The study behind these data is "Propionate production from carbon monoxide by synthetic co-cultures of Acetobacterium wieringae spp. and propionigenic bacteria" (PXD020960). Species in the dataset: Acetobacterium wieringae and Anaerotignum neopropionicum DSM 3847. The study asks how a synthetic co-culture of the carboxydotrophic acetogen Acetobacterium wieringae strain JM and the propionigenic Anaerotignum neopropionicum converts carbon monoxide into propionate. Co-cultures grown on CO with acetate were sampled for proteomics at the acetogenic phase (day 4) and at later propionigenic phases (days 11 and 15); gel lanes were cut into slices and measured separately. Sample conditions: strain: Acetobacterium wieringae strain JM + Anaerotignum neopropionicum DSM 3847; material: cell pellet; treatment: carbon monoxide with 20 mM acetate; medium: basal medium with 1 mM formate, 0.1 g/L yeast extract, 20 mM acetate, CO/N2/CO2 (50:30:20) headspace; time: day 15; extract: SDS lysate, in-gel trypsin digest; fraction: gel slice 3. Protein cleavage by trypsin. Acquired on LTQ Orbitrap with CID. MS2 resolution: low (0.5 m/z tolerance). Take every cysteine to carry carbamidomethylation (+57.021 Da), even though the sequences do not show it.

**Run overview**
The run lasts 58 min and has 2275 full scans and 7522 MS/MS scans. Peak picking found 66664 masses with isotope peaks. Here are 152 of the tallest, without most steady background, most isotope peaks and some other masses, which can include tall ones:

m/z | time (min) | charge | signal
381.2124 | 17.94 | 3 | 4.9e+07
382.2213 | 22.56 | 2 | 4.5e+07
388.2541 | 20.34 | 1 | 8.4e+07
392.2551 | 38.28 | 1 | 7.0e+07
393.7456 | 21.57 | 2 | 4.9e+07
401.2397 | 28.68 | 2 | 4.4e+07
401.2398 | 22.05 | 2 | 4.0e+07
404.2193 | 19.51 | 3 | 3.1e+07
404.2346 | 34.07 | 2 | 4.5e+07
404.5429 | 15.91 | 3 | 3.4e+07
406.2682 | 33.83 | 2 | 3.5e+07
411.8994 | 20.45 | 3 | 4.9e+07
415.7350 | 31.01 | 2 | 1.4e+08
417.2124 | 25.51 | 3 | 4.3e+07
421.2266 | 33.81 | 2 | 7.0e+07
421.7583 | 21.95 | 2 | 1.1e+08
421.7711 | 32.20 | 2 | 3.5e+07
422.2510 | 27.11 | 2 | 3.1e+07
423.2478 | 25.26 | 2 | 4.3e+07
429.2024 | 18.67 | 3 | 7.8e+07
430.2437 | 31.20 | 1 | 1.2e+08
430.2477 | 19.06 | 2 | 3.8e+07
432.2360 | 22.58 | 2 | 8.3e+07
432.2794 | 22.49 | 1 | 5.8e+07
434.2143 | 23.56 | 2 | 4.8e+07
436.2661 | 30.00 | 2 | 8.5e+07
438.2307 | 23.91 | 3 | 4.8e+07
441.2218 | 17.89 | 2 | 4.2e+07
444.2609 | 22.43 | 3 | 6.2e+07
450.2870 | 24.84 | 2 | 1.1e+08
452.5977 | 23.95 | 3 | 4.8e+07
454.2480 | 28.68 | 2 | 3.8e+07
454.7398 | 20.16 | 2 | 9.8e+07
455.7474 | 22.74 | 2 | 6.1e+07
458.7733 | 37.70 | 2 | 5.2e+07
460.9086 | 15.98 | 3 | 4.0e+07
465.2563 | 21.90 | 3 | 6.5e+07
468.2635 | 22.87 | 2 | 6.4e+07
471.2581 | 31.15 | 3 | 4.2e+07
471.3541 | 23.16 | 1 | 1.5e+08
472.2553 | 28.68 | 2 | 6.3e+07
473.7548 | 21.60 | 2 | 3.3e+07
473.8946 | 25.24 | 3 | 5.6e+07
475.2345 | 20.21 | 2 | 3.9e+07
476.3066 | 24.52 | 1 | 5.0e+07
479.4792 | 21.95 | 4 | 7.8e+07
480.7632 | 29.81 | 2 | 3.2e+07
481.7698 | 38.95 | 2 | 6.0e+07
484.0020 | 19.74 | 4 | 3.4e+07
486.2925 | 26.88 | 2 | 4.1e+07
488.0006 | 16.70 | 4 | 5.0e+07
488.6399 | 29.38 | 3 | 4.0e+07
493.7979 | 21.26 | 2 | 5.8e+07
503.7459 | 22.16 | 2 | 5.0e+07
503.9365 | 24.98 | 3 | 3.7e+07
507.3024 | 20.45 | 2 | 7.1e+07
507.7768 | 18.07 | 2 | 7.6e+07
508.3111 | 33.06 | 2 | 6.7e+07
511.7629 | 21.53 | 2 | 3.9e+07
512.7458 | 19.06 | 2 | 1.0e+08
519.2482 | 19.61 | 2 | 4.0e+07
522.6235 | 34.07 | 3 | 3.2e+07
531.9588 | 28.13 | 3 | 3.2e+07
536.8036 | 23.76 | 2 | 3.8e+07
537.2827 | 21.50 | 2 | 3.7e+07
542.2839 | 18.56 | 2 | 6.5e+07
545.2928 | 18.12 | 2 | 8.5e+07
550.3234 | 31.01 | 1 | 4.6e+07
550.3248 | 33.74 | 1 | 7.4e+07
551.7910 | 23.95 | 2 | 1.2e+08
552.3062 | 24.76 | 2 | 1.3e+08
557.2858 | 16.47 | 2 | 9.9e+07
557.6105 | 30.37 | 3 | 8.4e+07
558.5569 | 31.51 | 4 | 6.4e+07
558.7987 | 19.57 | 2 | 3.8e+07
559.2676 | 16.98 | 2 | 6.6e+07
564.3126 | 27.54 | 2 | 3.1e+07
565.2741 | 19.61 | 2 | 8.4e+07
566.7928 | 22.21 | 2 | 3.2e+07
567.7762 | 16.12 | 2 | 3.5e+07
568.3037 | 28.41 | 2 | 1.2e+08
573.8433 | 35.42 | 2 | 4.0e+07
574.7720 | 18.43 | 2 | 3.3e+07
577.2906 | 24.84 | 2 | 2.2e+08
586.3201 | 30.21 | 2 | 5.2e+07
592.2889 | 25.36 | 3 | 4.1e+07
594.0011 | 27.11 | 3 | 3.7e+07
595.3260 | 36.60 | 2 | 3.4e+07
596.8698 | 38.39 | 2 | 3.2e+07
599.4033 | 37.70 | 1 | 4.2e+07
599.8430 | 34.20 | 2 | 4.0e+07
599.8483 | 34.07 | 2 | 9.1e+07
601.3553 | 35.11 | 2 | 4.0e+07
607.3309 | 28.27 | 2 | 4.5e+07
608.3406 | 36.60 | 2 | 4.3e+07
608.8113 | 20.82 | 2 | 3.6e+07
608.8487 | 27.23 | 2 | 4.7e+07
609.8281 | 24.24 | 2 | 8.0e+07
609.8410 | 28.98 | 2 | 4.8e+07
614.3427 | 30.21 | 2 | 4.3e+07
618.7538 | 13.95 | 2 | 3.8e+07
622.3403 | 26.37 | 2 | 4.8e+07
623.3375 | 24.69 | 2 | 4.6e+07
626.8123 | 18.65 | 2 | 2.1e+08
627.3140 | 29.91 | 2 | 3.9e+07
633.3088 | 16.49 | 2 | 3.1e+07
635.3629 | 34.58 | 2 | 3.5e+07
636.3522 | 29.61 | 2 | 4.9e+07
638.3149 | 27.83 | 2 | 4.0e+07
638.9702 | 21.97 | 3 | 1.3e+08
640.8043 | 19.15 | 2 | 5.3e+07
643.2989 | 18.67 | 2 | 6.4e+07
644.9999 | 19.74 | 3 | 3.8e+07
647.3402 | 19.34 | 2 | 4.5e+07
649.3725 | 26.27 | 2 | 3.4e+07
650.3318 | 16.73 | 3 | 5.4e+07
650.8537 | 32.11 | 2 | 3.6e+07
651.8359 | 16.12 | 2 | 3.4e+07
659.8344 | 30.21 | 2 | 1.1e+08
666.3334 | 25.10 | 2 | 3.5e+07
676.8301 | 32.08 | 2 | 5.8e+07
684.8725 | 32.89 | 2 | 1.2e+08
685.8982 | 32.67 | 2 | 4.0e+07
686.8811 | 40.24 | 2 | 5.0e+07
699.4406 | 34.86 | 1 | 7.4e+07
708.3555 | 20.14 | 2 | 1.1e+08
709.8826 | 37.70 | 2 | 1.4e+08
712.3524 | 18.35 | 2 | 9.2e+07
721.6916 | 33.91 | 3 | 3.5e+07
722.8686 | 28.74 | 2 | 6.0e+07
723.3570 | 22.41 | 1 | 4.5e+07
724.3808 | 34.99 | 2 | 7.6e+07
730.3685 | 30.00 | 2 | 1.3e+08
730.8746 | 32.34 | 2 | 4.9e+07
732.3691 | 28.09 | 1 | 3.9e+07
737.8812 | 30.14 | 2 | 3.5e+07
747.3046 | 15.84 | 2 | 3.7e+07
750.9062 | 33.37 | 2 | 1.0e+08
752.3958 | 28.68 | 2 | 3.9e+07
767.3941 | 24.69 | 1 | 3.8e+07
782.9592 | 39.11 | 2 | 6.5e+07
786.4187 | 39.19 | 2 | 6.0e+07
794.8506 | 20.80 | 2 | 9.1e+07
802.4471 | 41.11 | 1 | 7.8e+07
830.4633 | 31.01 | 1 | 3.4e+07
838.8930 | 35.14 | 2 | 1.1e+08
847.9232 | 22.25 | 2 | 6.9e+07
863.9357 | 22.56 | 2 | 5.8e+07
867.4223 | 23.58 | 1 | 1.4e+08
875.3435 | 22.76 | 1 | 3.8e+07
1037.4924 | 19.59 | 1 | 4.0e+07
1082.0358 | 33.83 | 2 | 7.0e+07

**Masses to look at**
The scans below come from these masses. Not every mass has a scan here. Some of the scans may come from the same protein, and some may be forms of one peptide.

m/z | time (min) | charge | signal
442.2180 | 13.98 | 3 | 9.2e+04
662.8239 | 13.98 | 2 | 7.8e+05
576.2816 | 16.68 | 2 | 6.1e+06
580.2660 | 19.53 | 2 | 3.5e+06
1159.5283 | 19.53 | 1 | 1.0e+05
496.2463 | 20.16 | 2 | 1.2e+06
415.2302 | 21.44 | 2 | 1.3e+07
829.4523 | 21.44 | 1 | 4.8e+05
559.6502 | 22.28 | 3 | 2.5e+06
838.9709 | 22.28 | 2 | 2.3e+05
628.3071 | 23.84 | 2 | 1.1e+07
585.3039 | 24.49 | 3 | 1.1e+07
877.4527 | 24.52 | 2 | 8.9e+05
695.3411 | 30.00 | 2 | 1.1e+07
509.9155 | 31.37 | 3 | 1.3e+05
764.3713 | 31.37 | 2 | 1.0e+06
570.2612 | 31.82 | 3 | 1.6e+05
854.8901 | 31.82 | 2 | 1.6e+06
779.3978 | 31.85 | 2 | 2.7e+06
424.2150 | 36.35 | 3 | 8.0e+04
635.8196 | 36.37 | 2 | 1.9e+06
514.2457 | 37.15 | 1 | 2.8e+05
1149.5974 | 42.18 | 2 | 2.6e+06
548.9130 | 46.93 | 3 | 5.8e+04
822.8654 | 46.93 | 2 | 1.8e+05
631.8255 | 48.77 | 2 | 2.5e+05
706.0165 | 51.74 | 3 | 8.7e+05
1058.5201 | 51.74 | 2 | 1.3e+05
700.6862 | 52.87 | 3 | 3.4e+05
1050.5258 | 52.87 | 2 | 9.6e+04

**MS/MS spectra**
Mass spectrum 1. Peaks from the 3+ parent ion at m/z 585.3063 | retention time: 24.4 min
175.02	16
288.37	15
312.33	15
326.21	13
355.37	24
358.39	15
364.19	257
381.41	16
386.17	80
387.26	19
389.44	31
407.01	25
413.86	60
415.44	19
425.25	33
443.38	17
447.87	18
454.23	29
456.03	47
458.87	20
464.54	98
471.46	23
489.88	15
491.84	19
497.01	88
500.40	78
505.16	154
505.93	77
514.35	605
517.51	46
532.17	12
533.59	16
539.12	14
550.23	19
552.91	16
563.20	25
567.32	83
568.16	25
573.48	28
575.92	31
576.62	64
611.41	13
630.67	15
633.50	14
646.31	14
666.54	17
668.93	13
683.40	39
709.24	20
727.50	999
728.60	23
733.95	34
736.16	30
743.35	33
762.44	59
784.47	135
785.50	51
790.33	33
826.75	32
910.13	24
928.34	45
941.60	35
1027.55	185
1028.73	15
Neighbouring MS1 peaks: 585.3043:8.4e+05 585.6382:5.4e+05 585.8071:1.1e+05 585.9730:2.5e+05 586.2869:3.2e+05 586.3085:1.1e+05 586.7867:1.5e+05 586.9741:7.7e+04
Sequence: NEHYAQGQVPLQTLR (prob. 99%)
Source protein: Small ribosomal subunit protein uS3 (rpsC, A0A1F2PKD2, Acetobacterium wieringae)
Ion assignments:
m/z 389.44: y3+
m/z 727.50: y6+
m/z 413.86: y7++
m/z 743.35: b6+
m/z 928.34: b8+
m/z 464.54: b8++
m/z 1027.55: b9+
m/z 514.35: b9++
m/z 683.40: b12++
m/z 733.95: b13++
m/z 500.40: y4-NH3+
m/z 505.16: b9-H2O++
m/z 364.19: b3-NH3+ or y6++
m/z 728.60: y6+ 13C
m/z 1028.73: b9+ 13C

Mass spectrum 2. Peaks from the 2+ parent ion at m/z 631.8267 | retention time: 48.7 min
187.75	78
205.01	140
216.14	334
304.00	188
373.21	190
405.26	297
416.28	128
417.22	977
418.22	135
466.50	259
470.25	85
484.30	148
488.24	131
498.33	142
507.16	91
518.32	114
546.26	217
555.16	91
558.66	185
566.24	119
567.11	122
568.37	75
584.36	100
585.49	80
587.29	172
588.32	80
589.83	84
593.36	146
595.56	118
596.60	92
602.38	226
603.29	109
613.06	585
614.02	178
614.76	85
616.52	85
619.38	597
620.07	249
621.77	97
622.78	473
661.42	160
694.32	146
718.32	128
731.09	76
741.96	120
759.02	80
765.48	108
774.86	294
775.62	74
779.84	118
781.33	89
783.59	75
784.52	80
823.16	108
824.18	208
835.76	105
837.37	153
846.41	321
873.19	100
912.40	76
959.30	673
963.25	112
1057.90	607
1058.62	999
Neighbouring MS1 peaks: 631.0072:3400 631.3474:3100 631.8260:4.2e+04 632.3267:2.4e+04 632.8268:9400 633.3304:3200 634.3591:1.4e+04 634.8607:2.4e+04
Sequence: TGEPIYNAIVW (prob. 98%)
Source protein: Glycerol kinase (glpK, A0A5D0WH57, Acetobacterium wieringae)
Ion assignments:
m/z 205.01: y1+
m/z 304.00: y2+
m/z 417.22: y3+
m/z 488.24: y4+
m/z 602.38: y5+
m/z 765.48: y6+
m/z 498.33: b5+
m/z 661.42: b6+
m/z 846.41: b8+
m/z 959.30: b9+
m/z 1058.62: b10+
m/z 470.25: y4-H2O+ or a5+
m/z 622.78: p-H2O++
m/z 418.22: y3+ 13C
m/z 603.29: y5+ 13C

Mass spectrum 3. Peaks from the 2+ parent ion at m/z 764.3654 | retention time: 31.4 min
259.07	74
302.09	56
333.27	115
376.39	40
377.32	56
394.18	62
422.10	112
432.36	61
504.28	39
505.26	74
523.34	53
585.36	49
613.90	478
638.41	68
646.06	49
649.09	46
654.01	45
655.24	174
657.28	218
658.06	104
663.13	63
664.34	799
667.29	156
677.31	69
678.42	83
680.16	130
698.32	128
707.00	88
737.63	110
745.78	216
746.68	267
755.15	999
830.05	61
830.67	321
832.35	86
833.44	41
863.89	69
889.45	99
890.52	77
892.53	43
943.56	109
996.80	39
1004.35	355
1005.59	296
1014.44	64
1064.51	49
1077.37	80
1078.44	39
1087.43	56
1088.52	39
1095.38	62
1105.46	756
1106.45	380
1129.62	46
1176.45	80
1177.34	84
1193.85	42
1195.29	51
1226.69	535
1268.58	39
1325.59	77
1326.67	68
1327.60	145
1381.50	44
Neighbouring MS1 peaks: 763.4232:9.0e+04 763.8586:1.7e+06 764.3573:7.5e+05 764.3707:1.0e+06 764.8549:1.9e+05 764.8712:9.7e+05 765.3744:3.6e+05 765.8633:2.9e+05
Sequence: SITPDAIYYEEAR (prob. 90%)
Source protein: AIR carboxylase (larB, A0A1F2PGH0, Acetobacterium wieringae)
Ion assignments:
m/z 504.28: y4+
m/z 667.29: y5+
m/z 830.67: y6+
m/z 943.56: y7+
m/z 1014.44: y8+
m/z 1129.62: y9+
m/z 1226.69: y10+
m/z 613.90: y10++
m/z 1327.60: y11+
m/z 664.34: y11++
m/z 302.09: b3+
m/z 585.36: b6+
m/z 698.32: b7+
m/z 1325.59: a12+
m/z 755.15: p-H2O++

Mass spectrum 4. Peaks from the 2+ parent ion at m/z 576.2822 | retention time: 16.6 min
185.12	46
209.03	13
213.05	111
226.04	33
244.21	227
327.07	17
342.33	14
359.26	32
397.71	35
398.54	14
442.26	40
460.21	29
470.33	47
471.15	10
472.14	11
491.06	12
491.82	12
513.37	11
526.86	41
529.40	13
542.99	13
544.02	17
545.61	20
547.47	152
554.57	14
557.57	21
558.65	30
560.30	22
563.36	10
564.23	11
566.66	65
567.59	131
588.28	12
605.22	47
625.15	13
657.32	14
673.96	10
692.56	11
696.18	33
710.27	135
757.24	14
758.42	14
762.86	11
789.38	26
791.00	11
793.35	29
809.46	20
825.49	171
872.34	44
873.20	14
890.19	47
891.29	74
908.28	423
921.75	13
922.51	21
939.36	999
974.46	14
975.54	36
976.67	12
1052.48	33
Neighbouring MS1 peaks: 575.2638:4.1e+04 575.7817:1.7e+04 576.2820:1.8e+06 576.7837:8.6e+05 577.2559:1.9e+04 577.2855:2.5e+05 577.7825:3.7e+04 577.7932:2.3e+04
Sequence: no peptide assigned

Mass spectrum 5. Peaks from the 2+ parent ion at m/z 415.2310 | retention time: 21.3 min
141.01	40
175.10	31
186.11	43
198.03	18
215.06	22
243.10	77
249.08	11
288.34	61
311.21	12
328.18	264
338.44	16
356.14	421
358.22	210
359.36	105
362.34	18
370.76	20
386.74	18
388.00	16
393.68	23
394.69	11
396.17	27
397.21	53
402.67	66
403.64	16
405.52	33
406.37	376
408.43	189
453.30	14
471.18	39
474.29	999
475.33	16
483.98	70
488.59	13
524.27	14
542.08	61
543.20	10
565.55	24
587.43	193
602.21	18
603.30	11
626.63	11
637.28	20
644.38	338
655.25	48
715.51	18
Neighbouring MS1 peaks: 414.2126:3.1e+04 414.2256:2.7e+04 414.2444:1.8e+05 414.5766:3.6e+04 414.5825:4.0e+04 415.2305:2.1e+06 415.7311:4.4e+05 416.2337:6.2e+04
Sequence: GGAGIDALR (prob. 99%)
Source protein: Small ribosomal subunit protein uS3 (rpsC, A0A1F2PKD2, Acetobacterium wieringae)
Ion assignments:
m/z 175.10: y1+
m/z 288.34: y2+
m/z 474.29: y4+
m/z 587.43: y5+
m/z 644.38: y6+
m/z 358.22: y7++
m/z 186.11: b3+
m/z 243.10: b4+
m/z 356.14: b5+
m/z 471.18: b6+
m/z 655.25: b8+
m/z 215.06: a4+
m/z 328.18: a5+
m/z 406.37: p-H2O++
m/z 475.33: y4+ 13C

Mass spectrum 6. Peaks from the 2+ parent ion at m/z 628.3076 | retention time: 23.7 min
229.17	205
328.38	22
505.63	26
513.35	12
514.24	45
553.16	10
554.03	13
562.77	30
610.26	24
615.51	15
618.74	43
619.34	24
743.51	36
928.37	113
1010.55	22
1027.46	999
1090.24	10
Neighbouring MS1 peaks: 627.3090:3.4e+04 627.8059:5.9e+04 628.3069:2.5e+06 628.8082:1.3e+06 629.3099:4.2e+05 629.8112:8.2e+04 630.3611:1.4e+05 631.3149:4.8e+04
Relative to scan 1, the neutral mass is about 498.30 Da lighter. Recurring here: scan 1's b6+, b8+, b9+ and b9++. Moved by the same mass: that scan's y6+ to 229.17 (y2+ here).
Sequence: NEHYAQGQVPL (prob. 99%)
Source protein: Small ribosomal subunit protein uS3 (rpsC, A0A1F2PKD2, Acetobacterium wieringae)
Ion assignments:
m/z 229.17: y2+
m/z 328.38: y3+
m/z 513.35: y5+
m/z 743.51: b6+
m/z 928.37: b8+
m/z 1027.46: b9+
m/z 514.24: b9++
m/z 1010.55: b9-NH3+
m/z 619.34: p-H2O++

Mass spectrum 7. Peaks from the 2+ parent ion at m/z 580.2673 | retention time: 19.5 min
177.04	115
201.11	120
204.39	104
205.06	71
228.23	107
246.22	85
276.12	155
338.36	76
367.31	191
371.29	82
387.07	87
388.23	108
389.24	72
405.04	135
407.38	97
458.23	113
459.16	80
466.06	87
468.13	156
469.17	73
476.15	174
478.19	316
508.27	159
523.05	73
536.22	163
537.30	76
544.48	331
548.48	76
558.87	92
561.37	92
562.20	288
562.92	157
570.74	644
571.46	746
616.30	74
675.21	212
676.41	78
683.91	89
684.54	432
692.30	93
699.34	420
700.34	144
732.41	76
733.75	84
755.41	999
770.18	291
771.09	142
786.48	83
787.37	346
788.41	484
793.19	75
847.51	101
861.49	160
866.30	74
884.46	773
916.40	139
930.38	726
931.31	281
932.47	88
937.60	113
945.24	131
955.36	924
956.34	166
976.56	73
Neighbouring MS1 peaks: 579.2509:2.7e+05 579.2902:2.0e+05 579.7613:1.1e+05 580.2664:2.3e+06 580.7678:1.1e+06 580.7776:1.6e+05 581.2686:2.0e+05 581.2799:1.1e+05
Sequence: GFAEADTTYGK (prob. 99%)
Source protein: Small ribosomal subunit protein uS3 (rpsC, A0A1F2PKD2, Acetobacterium wieringae)
Ion assignments:
m/z 367.31: y3+
m/z 468.13: y4+
m/z 684.54: y6+
m/z 755.41: y7+
m/z 884.46: y8+
m/z 955.36: y9+
m/z 478.19: y9++
m/z 205.06: b2+
m/z 276.12: b3+
m/z 405.04: b4+
m/z 476.15: b5+
m/z 692.30: b7+
m/z 793.19: b8+
m/z 866.30: y8-H2O+
m/z 387.07: b4-H2O+
m/z 458.23: b5-H2O+
m/z 177.04: a2+
m/z 571.46: p-H2O++

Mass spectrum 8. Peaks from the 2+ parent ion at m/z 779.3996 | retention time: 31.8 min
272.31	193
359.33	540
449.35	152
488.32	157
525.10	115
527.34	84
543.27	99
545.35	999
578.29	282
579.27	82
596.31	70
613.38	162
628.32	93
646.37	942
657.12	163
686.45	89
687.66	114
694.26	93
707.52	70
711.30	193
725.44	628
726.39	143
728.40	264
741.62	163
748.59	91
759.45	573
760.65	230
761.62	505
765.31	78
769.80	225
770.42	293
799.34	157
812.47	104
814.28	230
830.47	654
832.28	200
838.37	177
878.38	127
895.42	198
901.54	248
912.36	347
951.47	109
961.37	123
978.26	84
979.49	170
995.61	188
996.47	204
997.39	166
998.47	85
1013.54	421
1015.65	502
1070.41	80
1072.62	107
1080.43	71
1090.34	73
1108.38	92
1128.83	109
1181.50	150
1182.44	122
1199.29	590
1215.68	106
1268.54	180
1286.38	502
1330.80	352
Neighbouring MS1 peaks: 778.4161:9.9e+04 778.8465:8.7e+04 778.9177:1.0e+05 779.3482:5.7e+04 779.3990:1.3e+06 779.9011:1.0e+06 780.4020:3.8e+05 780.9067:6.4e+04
Sequence: NIDSLNAALTGESPR (prob. 99%)
Source protein: Exodeoxyribonuclease (xth, A0A5D0WTK2, Acetobacterium wieringae)
Ion assignments:
m/z 272.31: y2+
m/z 359.33: y3+
m/z 488.32: y4+
m/z 545.35: y5+
m/z 646.37: y6+
m/z 759.45: y7+
m/z 830.47: y8+
m/z 901.54: y9+
m/z 1015.65: y10+
m/z 1128.83: y11+
m/z 1215.68: y12+
m/z 1330.80: y13+
m/z 543.27: b5+
m/z 728.40: b7+
m/z 799.34: b8+
m/z 912.36: b9+
m/z 1013.54: b10+
m/z 1070.41: b11+
m/z 527.34: y5-H2O+
m/z 628.32: y6-H2O+
m/z 812.47: y8-H2O+
m/z 711.30: b7-NH3+
m/z 895.42: b9-NH3+
m/z 995.61: b10-H2O+
m/z 996.47: b10-NH3+
m/z 1181.50: b12-H2O+
m/z 1268.54: b13-H2O+
m/z 657.12: b6+ or y13-H2O++
m/z 770.42: p-H2O++
m/z 1182.44: b12-H2O+ 13C

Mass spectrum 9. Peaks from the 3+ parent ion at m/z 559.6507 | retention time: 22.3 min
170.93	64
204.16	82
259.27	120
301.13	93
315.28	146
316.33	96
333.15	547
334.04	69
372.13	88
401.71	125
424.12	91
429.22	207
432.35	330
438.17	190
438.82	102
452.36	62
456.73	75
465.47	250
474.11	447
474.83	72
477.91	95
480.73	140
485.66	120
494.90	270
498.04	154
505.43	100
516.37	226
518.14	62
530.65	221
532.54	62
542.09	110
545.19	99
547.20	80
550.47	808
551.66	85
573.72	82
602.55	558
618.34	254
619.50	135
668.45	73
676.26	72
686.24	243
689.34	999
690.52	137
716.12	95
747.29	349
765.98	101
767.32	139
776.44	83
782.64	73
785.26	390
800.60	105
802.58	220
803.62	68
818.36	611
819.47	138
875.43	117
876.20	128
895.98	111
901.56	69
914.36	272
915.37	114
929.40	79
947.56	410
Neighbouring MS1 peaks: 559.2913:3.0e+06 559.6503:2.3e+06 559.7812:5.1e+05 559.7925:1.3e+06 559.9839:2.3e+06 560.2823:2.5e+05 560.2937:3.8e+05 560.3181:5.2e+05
Sequence: IATHQPQVIAIQETK (prob. 99%)
Source protein: Exodeoxyribonuclease (xth, A0A5D0WTK2, Acetobacterium wieringae)
Ion assignments:
m/z 505.43: y4+
m/z 618.34: y5+
m/z 689.34: y6+
m/z 802.58: y7+
m/z 401.71: y7++
m/z 901.56: y8+
m/z 747.29: y13++
m/z 782.64: y14++
m/z 776.44: b7+
m/z 875.43: b8+
m/z 438.17: b8++
m/z 494.90: b9++
m/z 530.65: b10++
m/z 765.98: b14++
m/z 619.50: y5+ 13C
m/z 690.52: y6+ 13C
m/z 803.62: y7+ 13C

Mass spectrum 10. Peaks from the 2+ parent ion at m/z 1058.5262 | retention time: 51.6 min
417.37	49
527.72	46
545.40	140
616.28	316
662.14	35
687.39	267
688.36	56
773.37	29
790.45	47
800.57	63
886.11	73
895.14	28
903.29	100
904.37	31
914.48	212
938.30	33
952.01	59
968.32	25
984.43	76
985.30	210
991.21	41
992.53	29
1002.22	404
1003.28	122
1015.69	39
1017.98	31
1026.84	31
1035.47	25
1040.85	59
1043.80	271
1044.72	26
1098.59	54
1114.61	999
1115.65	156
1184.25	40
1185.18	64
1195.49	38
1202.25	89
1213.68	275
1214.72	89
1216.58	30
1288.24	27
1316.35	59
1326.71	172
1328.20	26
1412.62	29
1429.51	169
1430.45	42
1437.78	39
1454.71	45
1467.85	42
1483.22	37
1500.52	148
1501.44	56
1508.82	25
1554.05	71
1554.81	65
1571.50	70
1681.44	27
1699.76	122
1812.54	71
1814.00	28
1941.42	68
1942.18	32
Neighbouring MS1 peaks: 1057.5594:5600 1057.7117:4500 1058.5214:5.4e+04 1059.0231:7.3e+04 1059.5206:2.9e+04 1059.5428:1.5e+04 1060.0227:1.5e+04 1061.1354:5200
Sequence: NVDM(ox)DAQLVAENIAAQLER (prob. 99%)
Source protein: Small ribosomal subunit protein uS3 (rpsC, A0A1F2PKD2, Acetobacterium wieringae)
Ion assignments:
m/z 417.37: y3+
m/z 545.40: y4+
m/z 616.28: y5+
m/z 687.39: y6+
m/z 800.57: y7+
m/z 914.48: y8+
m/z 1043.80: y9+
m/z 1114.61: y10+
m/z 1213.68: y11+
m/z 1326.71: y12+
m/z 1454.71: y13+
m/z 952.01: y17++
m/z 662.14: b6+
m/z 903.29: b8+
m/z 1002.22: b9+
m/z 1202.25: b11+
m/z 1316.35: b12+
m/z 1429.51: b13+
m/z 1500.52: b14+
m/z 1571.50: b15+
m/z 1699.76: b16+
m/z 1195.49: y11-H2O+
m/z 1437.78: y13-NH3+
m/z 1508.82: y14-NH3+
m/z 773.37: b7-NH3+
m/z 984.43: b9-H2O+
m/z 985.30: b9-NH3+
m/z 1412.62: b13-NH3+
m/z 688.36: y6+ 13C
m/z 904.37: b8+ 13C
m/z 1003.28: b9+ 13C
m/z 1044.72: y9+ 13C
m/z 1115.65: y10+ 13C
m/z 1214.72: y11+ 13C
m/z 1430.45: b13+ 13C
m/z 1501.44: b14+ 13C

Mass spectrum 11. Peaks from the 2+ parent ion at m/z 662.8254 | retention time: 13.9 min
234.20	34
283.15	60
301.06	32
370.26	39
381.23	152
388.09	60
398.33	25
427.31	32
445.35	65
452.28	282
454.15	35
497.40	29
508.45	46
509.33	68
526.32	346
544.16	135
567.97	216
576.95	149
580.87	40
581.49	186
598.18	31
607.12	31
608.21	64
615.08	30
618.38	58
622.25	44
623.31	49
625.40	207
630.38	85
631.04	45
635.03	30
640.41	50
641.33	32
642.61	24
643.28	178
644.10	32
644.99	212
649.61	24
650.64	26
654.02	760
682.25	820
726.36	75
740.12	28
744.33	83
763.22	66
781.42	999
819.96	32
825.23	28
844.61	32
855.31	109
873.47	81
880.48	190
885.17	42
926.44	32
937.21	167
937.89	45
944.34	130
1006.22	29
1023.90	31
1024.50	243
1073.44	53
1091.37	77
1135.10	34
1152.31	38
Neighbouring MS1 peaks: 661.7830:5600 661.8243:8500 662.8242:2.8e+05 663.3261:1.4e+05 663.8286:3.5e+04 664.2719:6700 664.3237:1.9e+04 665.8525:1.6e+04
Sequence: ATQSGVVTEAM(ox)SK (prob. 99%)
Source protein: Glycerol kinase (glpK, A0A5D0WH57, Acetobacterium wieringae)
Ion assignments:
m/z 234.20: y2+
m/z 381.23: y3+
m/z 452.28: y4+
m/z 581.49: y5+
m/z 682.25: y6+
m/z 781.42: y7+
m/z 880.48: y8+
m/z 937.21: y9+
m/z 1024.50: y10+
m/z 576.95: y11++
m/z 301.06: b3+
m/z 388.09: b4+
m/z 445.35: b5+
m/z 544.16: b6+
m/z 643.28: b7+
m/z 744.33: b8+
m/z 873.47: b9+
m/z 944.34: b10+
m/z 1091.37: b11+
m/z 567.97: y11-H2O++
m/z 283.15: b3-H2O+
m/z 370.26: b4-H2O+
m/z 427.31: b5-H2O+
m/z 526.32: b6-H2O+
m/z 625.40: b7-H2O+
m/z 726.36: b8-H2O+
m/z 855.31: b9-H2O+
m/z 926.44: b10-H2O+
m/z 1073.44: b11-H2O+
m/z 654.02: p-H2O++
m/z 644.10: b7+ 13C

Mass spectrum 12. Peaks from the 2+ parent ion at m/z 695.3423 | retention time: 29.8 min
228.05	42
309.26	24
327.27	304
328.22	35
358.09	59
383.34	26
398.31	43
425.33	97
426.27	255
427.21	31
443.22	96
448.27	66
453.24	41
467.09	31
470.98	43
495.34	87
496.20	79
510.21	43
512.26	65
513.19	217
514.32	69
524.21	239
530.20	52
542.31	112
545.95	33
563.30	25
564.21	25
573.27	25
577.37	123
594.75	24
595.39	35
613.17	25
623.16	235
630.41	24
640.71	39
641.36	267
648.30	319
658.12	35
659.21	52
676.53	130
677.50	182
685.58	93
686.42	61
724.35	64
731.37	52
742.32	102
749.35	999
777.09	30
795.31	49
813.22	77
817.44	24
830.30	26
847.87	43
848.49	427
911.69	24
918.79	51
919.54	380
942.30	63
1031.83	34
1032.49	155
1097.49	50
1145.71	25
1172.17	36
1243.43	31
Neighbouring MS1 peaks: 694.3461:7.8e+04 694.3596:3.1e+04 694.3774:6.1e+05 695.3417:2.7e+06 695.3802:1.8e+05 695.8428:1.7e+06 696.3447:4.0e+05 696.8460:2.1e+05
Sequence: EDILAVTAEDDAK (prob. 99%)
Source protein: Small ribosomal subunit protein uS3 (rpsC, A0A1F2PKD2, Acetobacterium wieringae)
Ion assignments:
m/z 448.27: y4+
m/z 577.37: y5+
m/z 648.30: y6+
m/z 749.35: y7+
m/z 848.49: y8+
m/z 919.54: y9+
m/z 1032.49: y10+
m/z 1145.71: y11+
m/z 358.09: b3+
m/z 542.31: b5+
m/z 641.36: b6+
m/z 742.32: b7+
m/z 942.30: b9+
m/z 630.41: y6-H2O+
m/z 731.37: y7-H2O+
m/z 453.24: b4-H2O+
m/z 524.21: b5-H2O+
m/z 724.35: b7-H2O+
m/z 795.31: b8-H2O+
m/z 443.22: a4+

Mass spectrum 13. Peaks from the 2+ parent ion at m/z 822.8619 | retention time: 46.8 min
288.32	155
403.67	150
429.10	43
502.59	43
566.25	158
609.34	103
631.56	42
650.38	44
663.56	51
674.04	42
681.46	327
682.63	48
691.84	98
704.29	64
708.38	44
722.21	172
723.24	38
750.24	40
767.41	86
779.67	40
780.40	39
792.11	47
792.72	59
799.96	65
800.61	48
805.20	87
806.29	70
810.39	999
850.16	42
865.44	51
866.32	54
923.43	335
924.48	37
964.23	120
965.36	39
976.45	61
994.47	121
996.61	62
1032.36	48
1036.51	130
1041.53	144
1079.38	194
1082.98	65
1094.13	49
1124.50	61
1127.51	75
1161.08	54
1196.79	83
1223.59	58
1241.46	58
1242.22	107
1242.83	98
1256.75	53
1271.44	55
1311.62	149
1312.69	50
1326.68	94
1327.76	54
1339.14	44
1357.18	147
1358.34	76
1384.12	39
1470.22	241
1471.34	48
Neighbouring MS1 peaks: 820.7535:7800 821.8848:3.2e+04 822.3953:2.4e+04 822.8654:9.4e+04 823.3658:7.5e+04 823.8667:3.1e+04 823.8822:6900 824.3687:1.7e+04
Sequence: DFADCLIEDYDIR (prob. 99%)
Source protein: Small ribosomal subunit protein uS3 (rpsC, A0A1F2PKD2, Acetobacterium wieringae)
Ion assignments:
m/z 288.32: y2+
m/z 566.25: y4+
m/z 681.46: y5+
m/z 810.39: y6+
m/z 923.43: y7+
m/z 1036.51: y8+
m/z 1196.79: y9+
m/z 1311.62: y10+
m/z 691.84: y11++
m/z 609.34: b5+
m/z 722.21: b6+
m/z 964.23: b8+
m/z 1079.38: b9+
m/z 704.29: b6-H2O+
m/z 682.63: y5+ 13C
m/z 723.24: b6+ 13C
m/z 924.48: y7+ 13C
m/z 965.36: b8+ 13C
m/z 1312.69: y10+ 13C

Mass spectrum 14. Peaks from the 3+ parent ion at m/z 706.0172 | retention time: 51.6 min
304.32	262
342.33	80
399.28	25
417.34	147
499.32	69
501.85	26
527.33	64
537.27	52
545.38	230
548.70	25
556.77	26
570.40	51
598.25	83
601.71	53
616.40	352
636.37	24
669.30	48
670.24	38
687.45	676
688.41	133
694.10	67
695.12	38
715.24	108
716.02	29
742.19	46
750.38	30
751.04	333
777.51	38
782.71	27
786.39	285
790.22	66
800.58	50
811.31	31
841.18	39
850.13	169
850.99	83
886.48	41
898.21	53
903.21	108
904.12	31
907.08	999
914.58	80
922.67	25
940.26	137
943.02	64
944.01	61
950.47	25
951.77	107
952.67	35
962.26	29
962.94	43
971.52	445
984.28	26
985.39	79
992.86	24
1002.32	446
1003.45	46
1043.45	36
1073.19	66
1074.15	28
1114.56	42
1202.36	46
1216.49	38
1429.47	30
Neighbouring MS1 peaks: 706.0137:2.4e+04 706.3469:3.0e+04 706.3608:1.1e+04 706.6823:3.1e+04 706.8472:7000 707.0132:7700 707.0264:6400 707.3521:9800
Same neutral mass as scan 10, in a different charge state and at about the same time. Shared peaks include that scan's y3+, y4+, y5+, y6+, y7+, y8+, y10+ and y17++.
Sequence: NVDM(ox)DAQLVAENIAAQLER (prob. 99%)
Source protein: Small ribosomal subunit protein uS3 (rpsC, A0A1F2PKD2, Acetobacterium wieringae)
Ion assignments:
m/z 304.32: y2+
m/z 417.34: y3+
m/z 545.38: y4+
m/z 616.40: y5+
m/z 687.45: y6+
m/z 800.58: y7+
m/z 914.58: y8+
m/z 1114.56: y10+
m/z 951.77: y17++
m/z 790.22: b7+
m/z 903.21: b8+
m/z 501.85: b9++
m/z 537.27: b10++
m/z 715.24: b13++
m/z 751.04: b14++
m/z 786.39: b15++
m/z 907.08: b17++
m/z 971.52: b18++
m/z 399.28: y3-H2O+
m/z 527.33: y4-H2O+
m/z 598.25: y5-H2O+ or y11-H2O++
m/z 688.41: y6+ 13C
m/z 904.12: b8+ 13C

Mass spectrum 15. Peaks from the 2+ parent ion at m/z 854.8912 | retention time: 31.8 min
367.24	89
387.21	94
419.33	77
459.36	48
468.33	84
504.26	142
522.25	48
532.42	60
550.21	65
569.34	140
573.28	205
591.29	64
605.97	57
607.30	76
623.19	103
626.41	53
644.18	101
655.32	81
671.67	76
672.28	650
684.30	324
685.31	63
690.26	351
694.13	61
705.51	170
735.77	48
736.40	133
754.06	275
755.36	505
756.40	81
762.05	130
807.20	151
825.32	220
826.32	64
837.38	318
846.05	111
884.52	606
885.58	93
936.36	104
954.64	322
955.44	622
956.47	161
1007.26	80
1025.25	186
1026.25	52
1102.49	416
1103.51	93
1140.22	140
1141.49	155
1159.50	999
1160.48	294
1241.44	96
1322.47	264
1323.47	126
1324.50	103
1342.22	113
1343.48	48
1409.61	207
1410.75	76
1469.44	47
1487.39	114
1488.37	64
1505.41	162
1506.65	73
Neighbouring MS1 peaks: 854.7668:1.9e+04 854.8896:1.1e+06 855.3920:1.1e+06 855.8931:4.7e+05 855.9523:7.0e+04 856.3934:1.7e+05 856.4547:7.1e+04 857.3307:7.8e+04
Relative to scan 7, the neutral mass is about 549.25 Da heavier. Shared peaks include scan 7's y3+, y4+, y6+, y7+, y8+ and y9+. Moved by the same mass: scan 7's b3+ to 825.32 (b8+ here), b4+ to 954.64 (b9+ here), b5+ to 1025.25 (b10+ here), b7+ to 1241.44 (b12+ here).
Sequence: ADISYGFAEADTTYGK (prob. 99%)
Source protein: Small ribosomal subunit protein uS3 (rpsC, A0A1F2PKD2, Acetobacterium wieringae)
Ion assignments:
m/z 367.24: y3+
m/z 468.33: y4+
m/z 569.34: y5+
m/z 684.30: y6+
m/z 755.36: y7+
m/z 884.52: y8+
m/z 955.44: y9+
m/z 1102.49: y10+
m/z 1159.50: y11+
m/z 1322.47: y12+
m/z 1409.61: y13+
m/z 705.51: y13++
m/z 762.05: y14++
m/z 387.21: b4+
m/z 550.21: b5+
m/z 607.30: b6+
m/z 825.32: b8+
m/z 954.64: b9+
m/z 1025.25: b10+
m/z 1140.22: b11+
m/z 1241.44: b12+
m/z 1141.49: y11-H2O+
m/z 532.42: b5-H2O+
m/z 736.40: b7-H2O+
m/z 807.20: b8-H2O+
m/z 936.36: b9-H2O+
m/z 522.25: a5+
m/z 846.05: p-H2O++
m/z 685.31: y6+ 13C
m/z 756.40: y7+ 13C
m/z 826.32: b8+ 13C
m/z 885.58: y8+ 13C
m/z 956.47: y9+ 13C
m/z 1026.25: b10+ 13C
m/z 1103.51: y10+ 13C
m/z 1160.48: y11+ 13C
m/z 1323.47: y12+ 13C
m/z 1410.75: y13+ 13C

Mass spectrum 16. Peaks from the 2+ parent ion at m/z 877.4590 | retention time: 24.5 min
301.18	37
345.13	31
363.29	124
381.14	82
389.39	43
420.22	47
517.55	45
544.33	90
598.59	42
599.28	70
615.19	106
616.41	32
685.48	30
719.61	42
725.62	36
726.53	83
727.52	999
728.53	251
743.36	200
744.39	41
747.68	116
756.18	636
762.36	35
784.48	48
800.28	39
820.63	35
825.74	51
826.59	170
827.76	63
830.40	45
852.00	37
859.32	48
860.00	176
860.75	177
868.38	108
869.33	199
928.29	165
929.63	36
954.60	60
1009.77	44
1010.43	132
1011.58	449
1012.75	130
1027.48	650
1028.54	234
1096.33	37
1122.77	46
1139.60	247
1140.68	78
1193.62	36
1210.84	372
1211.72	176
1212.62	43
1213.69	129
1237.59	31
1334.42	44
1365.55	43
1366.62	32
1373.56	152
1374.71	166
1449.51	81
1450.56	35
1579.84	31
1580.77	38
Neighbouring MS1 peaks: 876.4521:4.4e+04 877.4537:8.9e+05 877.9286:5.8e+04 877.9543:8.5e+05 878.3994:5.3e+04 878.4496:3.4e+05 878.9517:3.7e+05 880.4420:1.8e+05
The same neutral mass as scan 1, at another charge and at about the same time. Shared peaks include that scan's b6+, b8+, b9+, y3+ and y6+.
Sequence: NEHYAQGQVPLQTLR (prob. 99%)
Source protein: Small ribosomal subunit protein uS3 (rpsC, A0A1F2PKD2, Acetobacterium wieringae)
Ion assignments:
m/z 389.39: y3+
m/z 517.55: y4+
m/z 727.52: y6+
m/z 826.59: y7+
m/z 954.60: y8+
m/z 1011.58: y9+
m/z 1139.60: y10+
m/z 1210.84: y11+
m/z 1373.56: y12+
m/z 756.18: y13++
m/z 820.63: y14++
m/z 381.14: b3+
m/z 544.33: b4+
m/z 615.19: b5+
m/z 743.36: b6+
m/z 800.28: b7+
m/z 928.29: b8+
m/z 1027.48: b9+
m/z 1237.59: b11+
m/z 1365.55: b12+
m/z 1579.84: b14+
m/z 1122.77: y10-NH3+
m/z 1193.62: y11-NH3+
m/z 363.29: b3-H2O+
m/z 726.53: b6-NH3+
m/z 1010.43: b9-NH3+
m/z 868.38: p-H2O++
m/z 869.33: p-NH3++
m/z 728.53: y6+ 13C
m/z 744.39: b6+ 13C
m/z 827.76: y7+ 13C
m/z 1012.75: y9+ 13C
m/z 1028.54: b9+ 13C
m/z 1140.68: y10+ 13C
m/z 1211.72: y11+ 13C
m/z 1366.62: b12+ 13C
m/z 1580.77: b14+ 13C

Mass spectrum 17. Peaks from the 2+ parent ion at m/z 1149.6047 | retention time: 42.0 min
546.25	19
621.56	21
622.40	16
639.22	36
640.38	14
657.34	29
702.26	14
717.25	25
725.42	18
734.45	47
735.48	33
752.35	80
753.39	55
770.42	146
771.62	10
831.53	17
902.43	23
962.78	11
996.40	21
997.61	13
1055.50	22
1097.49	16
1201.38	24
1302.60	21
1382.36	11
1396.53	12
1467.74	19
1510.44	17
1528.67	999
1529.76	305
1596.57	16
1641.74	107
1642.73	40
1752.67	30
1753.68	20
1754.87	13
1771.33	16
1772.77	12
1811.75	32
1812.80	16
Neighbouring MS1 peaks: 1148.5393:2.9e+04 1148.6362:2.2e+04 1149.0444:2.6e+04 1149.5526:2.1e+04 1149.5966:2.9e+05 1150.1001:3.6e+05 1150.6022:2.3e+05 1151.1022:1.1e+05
Sequence: no confident match

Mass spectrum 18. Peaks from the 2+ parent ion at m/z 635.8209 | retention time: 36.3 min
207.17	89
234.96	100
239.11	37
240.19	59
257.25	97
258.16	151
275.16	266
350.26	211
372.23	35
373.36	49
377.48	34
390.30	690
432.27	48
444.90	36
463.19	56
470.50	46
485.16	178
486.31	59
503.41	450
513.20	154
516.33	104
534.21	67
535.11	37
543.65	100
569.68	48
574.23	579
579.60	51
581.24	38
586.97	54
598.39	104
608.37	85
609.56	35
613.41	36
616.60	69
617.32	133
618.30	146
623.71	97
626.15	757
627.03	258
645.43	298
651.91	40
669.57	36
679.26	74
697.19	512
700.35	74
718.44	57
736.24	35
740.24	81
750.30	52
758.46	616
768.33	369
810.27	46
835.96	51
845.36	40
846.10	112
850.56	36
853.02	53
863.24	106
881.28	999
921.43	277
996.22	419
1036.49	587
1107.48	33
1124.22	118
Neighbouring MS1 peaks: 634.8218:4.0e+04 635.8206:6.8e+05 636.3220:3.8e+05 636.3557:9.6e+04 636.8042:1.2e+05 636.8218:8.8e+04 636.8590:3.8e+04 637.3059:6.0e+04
Sequence: YADYLAALDQK (prob. 99%)
Source protein: Exodeoxyribonuclease (xth, A0A5D0WTK2, Acetobacterium wieringae)
Ion assignments:
m/z 275.16: y2+
m/z 390.30: y3+
m/z 503.41: y4+
m/z 574.23: y5+
m/z 645.43: y6+
m/z 758.46: y7+
m/z 921.43: y8+
m/z 1036.49: y9+
m/z 234.96: b2+
m/z 350.26: b3+
m/z 513.20: b4+
m/z 626.15: b5+
m/z 697.19: b6+
m/z 768.33: b7+
m/z 881.28: b8+
m/z 996.22: b9+
m/z 257.25: y2-H2O+
m/z 258.16: y2-NH3+
m/z 372.23: y3-H2O+
m/z 608.37: b5-H2O+
m/z 679.26: b6-H2O+
m/z 750.30: b7-H2O+
m/z 207.17: a2+
m/z 485.16: a4+ or y4-H2O+
m/z 740.24: a7+ or y7-H2O+
m/z 609.56: b5-H2O+ 13C

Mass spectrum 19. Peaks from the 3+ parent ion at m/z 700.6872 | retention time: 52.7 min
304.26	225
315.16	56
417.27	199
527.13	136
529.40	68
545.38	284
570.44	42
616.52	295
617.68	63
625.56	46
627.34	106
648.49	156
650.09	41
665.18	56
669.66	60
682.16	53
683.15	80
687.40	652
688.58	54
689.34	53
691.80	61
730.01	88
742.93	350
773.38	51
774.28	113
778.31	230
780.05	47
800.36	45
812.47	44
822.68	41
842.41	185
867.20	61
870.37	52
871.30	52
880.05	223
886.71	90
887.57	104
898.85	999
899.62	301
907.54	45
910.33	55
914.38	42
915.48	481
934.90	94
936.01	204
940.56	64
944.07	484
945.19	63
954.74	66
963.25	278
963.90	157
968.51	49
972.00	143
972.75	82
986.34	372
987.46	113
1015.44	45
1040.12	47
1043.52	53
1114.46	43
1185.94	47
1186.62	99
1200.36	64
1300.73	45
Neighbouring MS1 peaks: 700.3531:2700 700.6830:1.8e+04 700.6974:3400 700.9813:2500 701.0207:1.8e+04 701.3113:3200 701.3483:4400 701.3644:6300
Compared with scan 14, the neutral mass is about 15.99 Da lighter. Shared peaks include scan 14's y2+, y3+, y4+, y5+ and y6+. Shifted by that mass, divided by the ion's charge: scan 14's b7+ to 774.28, b8+ to 887.57, b10++ to 529.40, b14++ to 742.93, b15++ to 778.31.
Sequence: NVDMDAQLVAENIAAQLER (prob. 99%)
Source protein: Small ribosomal subunit protein uS3 (rpsC, A0A1F2PKD2, Acetobacterium wieringae)
Ion assignments:
m/z 304.26: y2+
m/z 417.27: y3+
m/z 545.38: y4+
m/z 616.52: y5+
m/z 687.40: y6+
m/z 1043.52: y9+
m/z 886.71: y16++
m/z 944.07: y17++
m/z 774.28: b7+
m/z 887.57: b8+
m/z 529.40: b10++
m/z 1186.62: b11+
m/z 1300.73: b12+
m/z 742.93: b14++
m/z 778.31: b15++
m/z 842.41: b16++
m/z 898.85: b17++
m/z 963.90: b18++
m/z 870.37: b8-NH3+
m/z 968.51: b9-H2O+
m/z 617.68: y5+ 13C
m/z 688.58: y6+ 13C

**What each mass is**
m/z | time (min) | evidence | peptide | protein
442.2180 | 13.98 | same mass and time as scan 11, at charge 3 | ATQSGVVTEAM(ox)SK | glpK
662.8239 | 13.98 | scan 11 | ATQSGVVTEAM(ox)SK | glpK
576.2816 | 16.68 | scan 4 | unknown | -
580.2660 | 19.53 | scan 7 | GFAEADTTYGK | rpsC
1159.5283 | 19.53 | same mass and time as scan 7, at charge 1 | GFAEADTTYGK | rpsC
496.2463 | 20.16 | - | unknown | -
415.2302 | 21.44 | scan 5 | GGAGIDALR | rpsC
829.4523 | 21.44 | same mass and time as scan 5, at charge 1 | GGAGIDALR | rpsC
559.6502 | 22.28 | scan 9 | IATHQPQVIAIQETK | xth
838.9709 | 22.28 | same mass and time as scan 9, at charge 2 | IATHQPQVIAIQETK | xth
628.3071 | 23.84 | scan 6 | NEHYAQGQVPL | rpsC
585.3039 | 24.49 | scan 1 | NEHYAQGQVPLQTLR | rpsC
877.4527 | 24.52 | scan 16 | NEHYAQGQVPLQTLR | rpsC
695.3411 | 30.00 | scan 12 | EDILAVTAEDDAK | rpsC
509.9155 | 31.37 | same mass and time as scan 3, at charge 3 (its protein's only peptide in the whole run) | SITPDAIYYEEAR | larB (rests on one peptide)
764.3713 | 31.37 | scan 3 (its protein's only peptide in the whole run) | SITPDAIYYEEAR | larB (rests on one peptide)
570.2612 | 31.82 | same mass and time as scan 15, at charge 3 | ADISYGFAEADTTYGK | rpsC
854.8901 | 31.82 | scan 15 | ADISYGFAEADTTYGK | rpsC
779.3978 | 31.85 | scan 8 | NIDSLNAALTGESPR | xth
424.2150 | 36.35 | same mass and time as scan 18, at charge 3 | YADYLAALDQK | xth
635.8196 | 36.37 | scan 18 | YADYLAALDQK | xth
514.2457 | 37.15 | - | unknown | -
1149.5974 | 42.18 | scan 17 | unknown | -
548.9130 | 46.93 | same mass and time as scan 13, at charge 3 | DFADCLIEDYDIR | rpsC
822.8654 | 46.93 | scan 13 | DFADCLIEDYDIR | rpsC
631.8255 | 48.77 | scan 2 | TGEPIYNAIVW | glpK
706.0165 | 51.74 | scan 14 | NVDM(ox)DAQLVAENIAAQLER | rpsC
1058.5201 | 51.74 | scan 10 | NVDM(ox)DAQLVAENIAAQLER | rpsC
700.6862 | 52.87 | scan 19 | NVDMDAQLVAENIAAQLER | rpsC
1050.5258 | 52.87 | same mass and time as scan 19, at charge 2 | NVDMDAQLVAENIAAQLER | rpsC

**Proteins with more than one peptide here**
- Scans 1, 5, 6, 7, 10, 12, 13, 14, 15, 16 and 19: 8 peptides of Small ribosomal subunit protein uS3 (rpsC, A0A1F2PKD2, Acetobacterium wieringae). These scans cover residues 28-40, 80-88, 108-126, 165-195 and 212-224 of its 241 residues.
- Scans 2 and 11: 2 peptides of Glycerol kinase (glpK, A0A5D0WH57, Acetobacterium wieringae). These scans cover residues 53-65 and 92-102 of its 496 residues.
- Scans 8, 9 and 18: 3 peptides of Exodeoxyribonuclease (xth, A0A5D0WTK2, Acetobacterium wieringae). These scans cover residues 7-21, 32-46 and 149-159 of its 274 residues.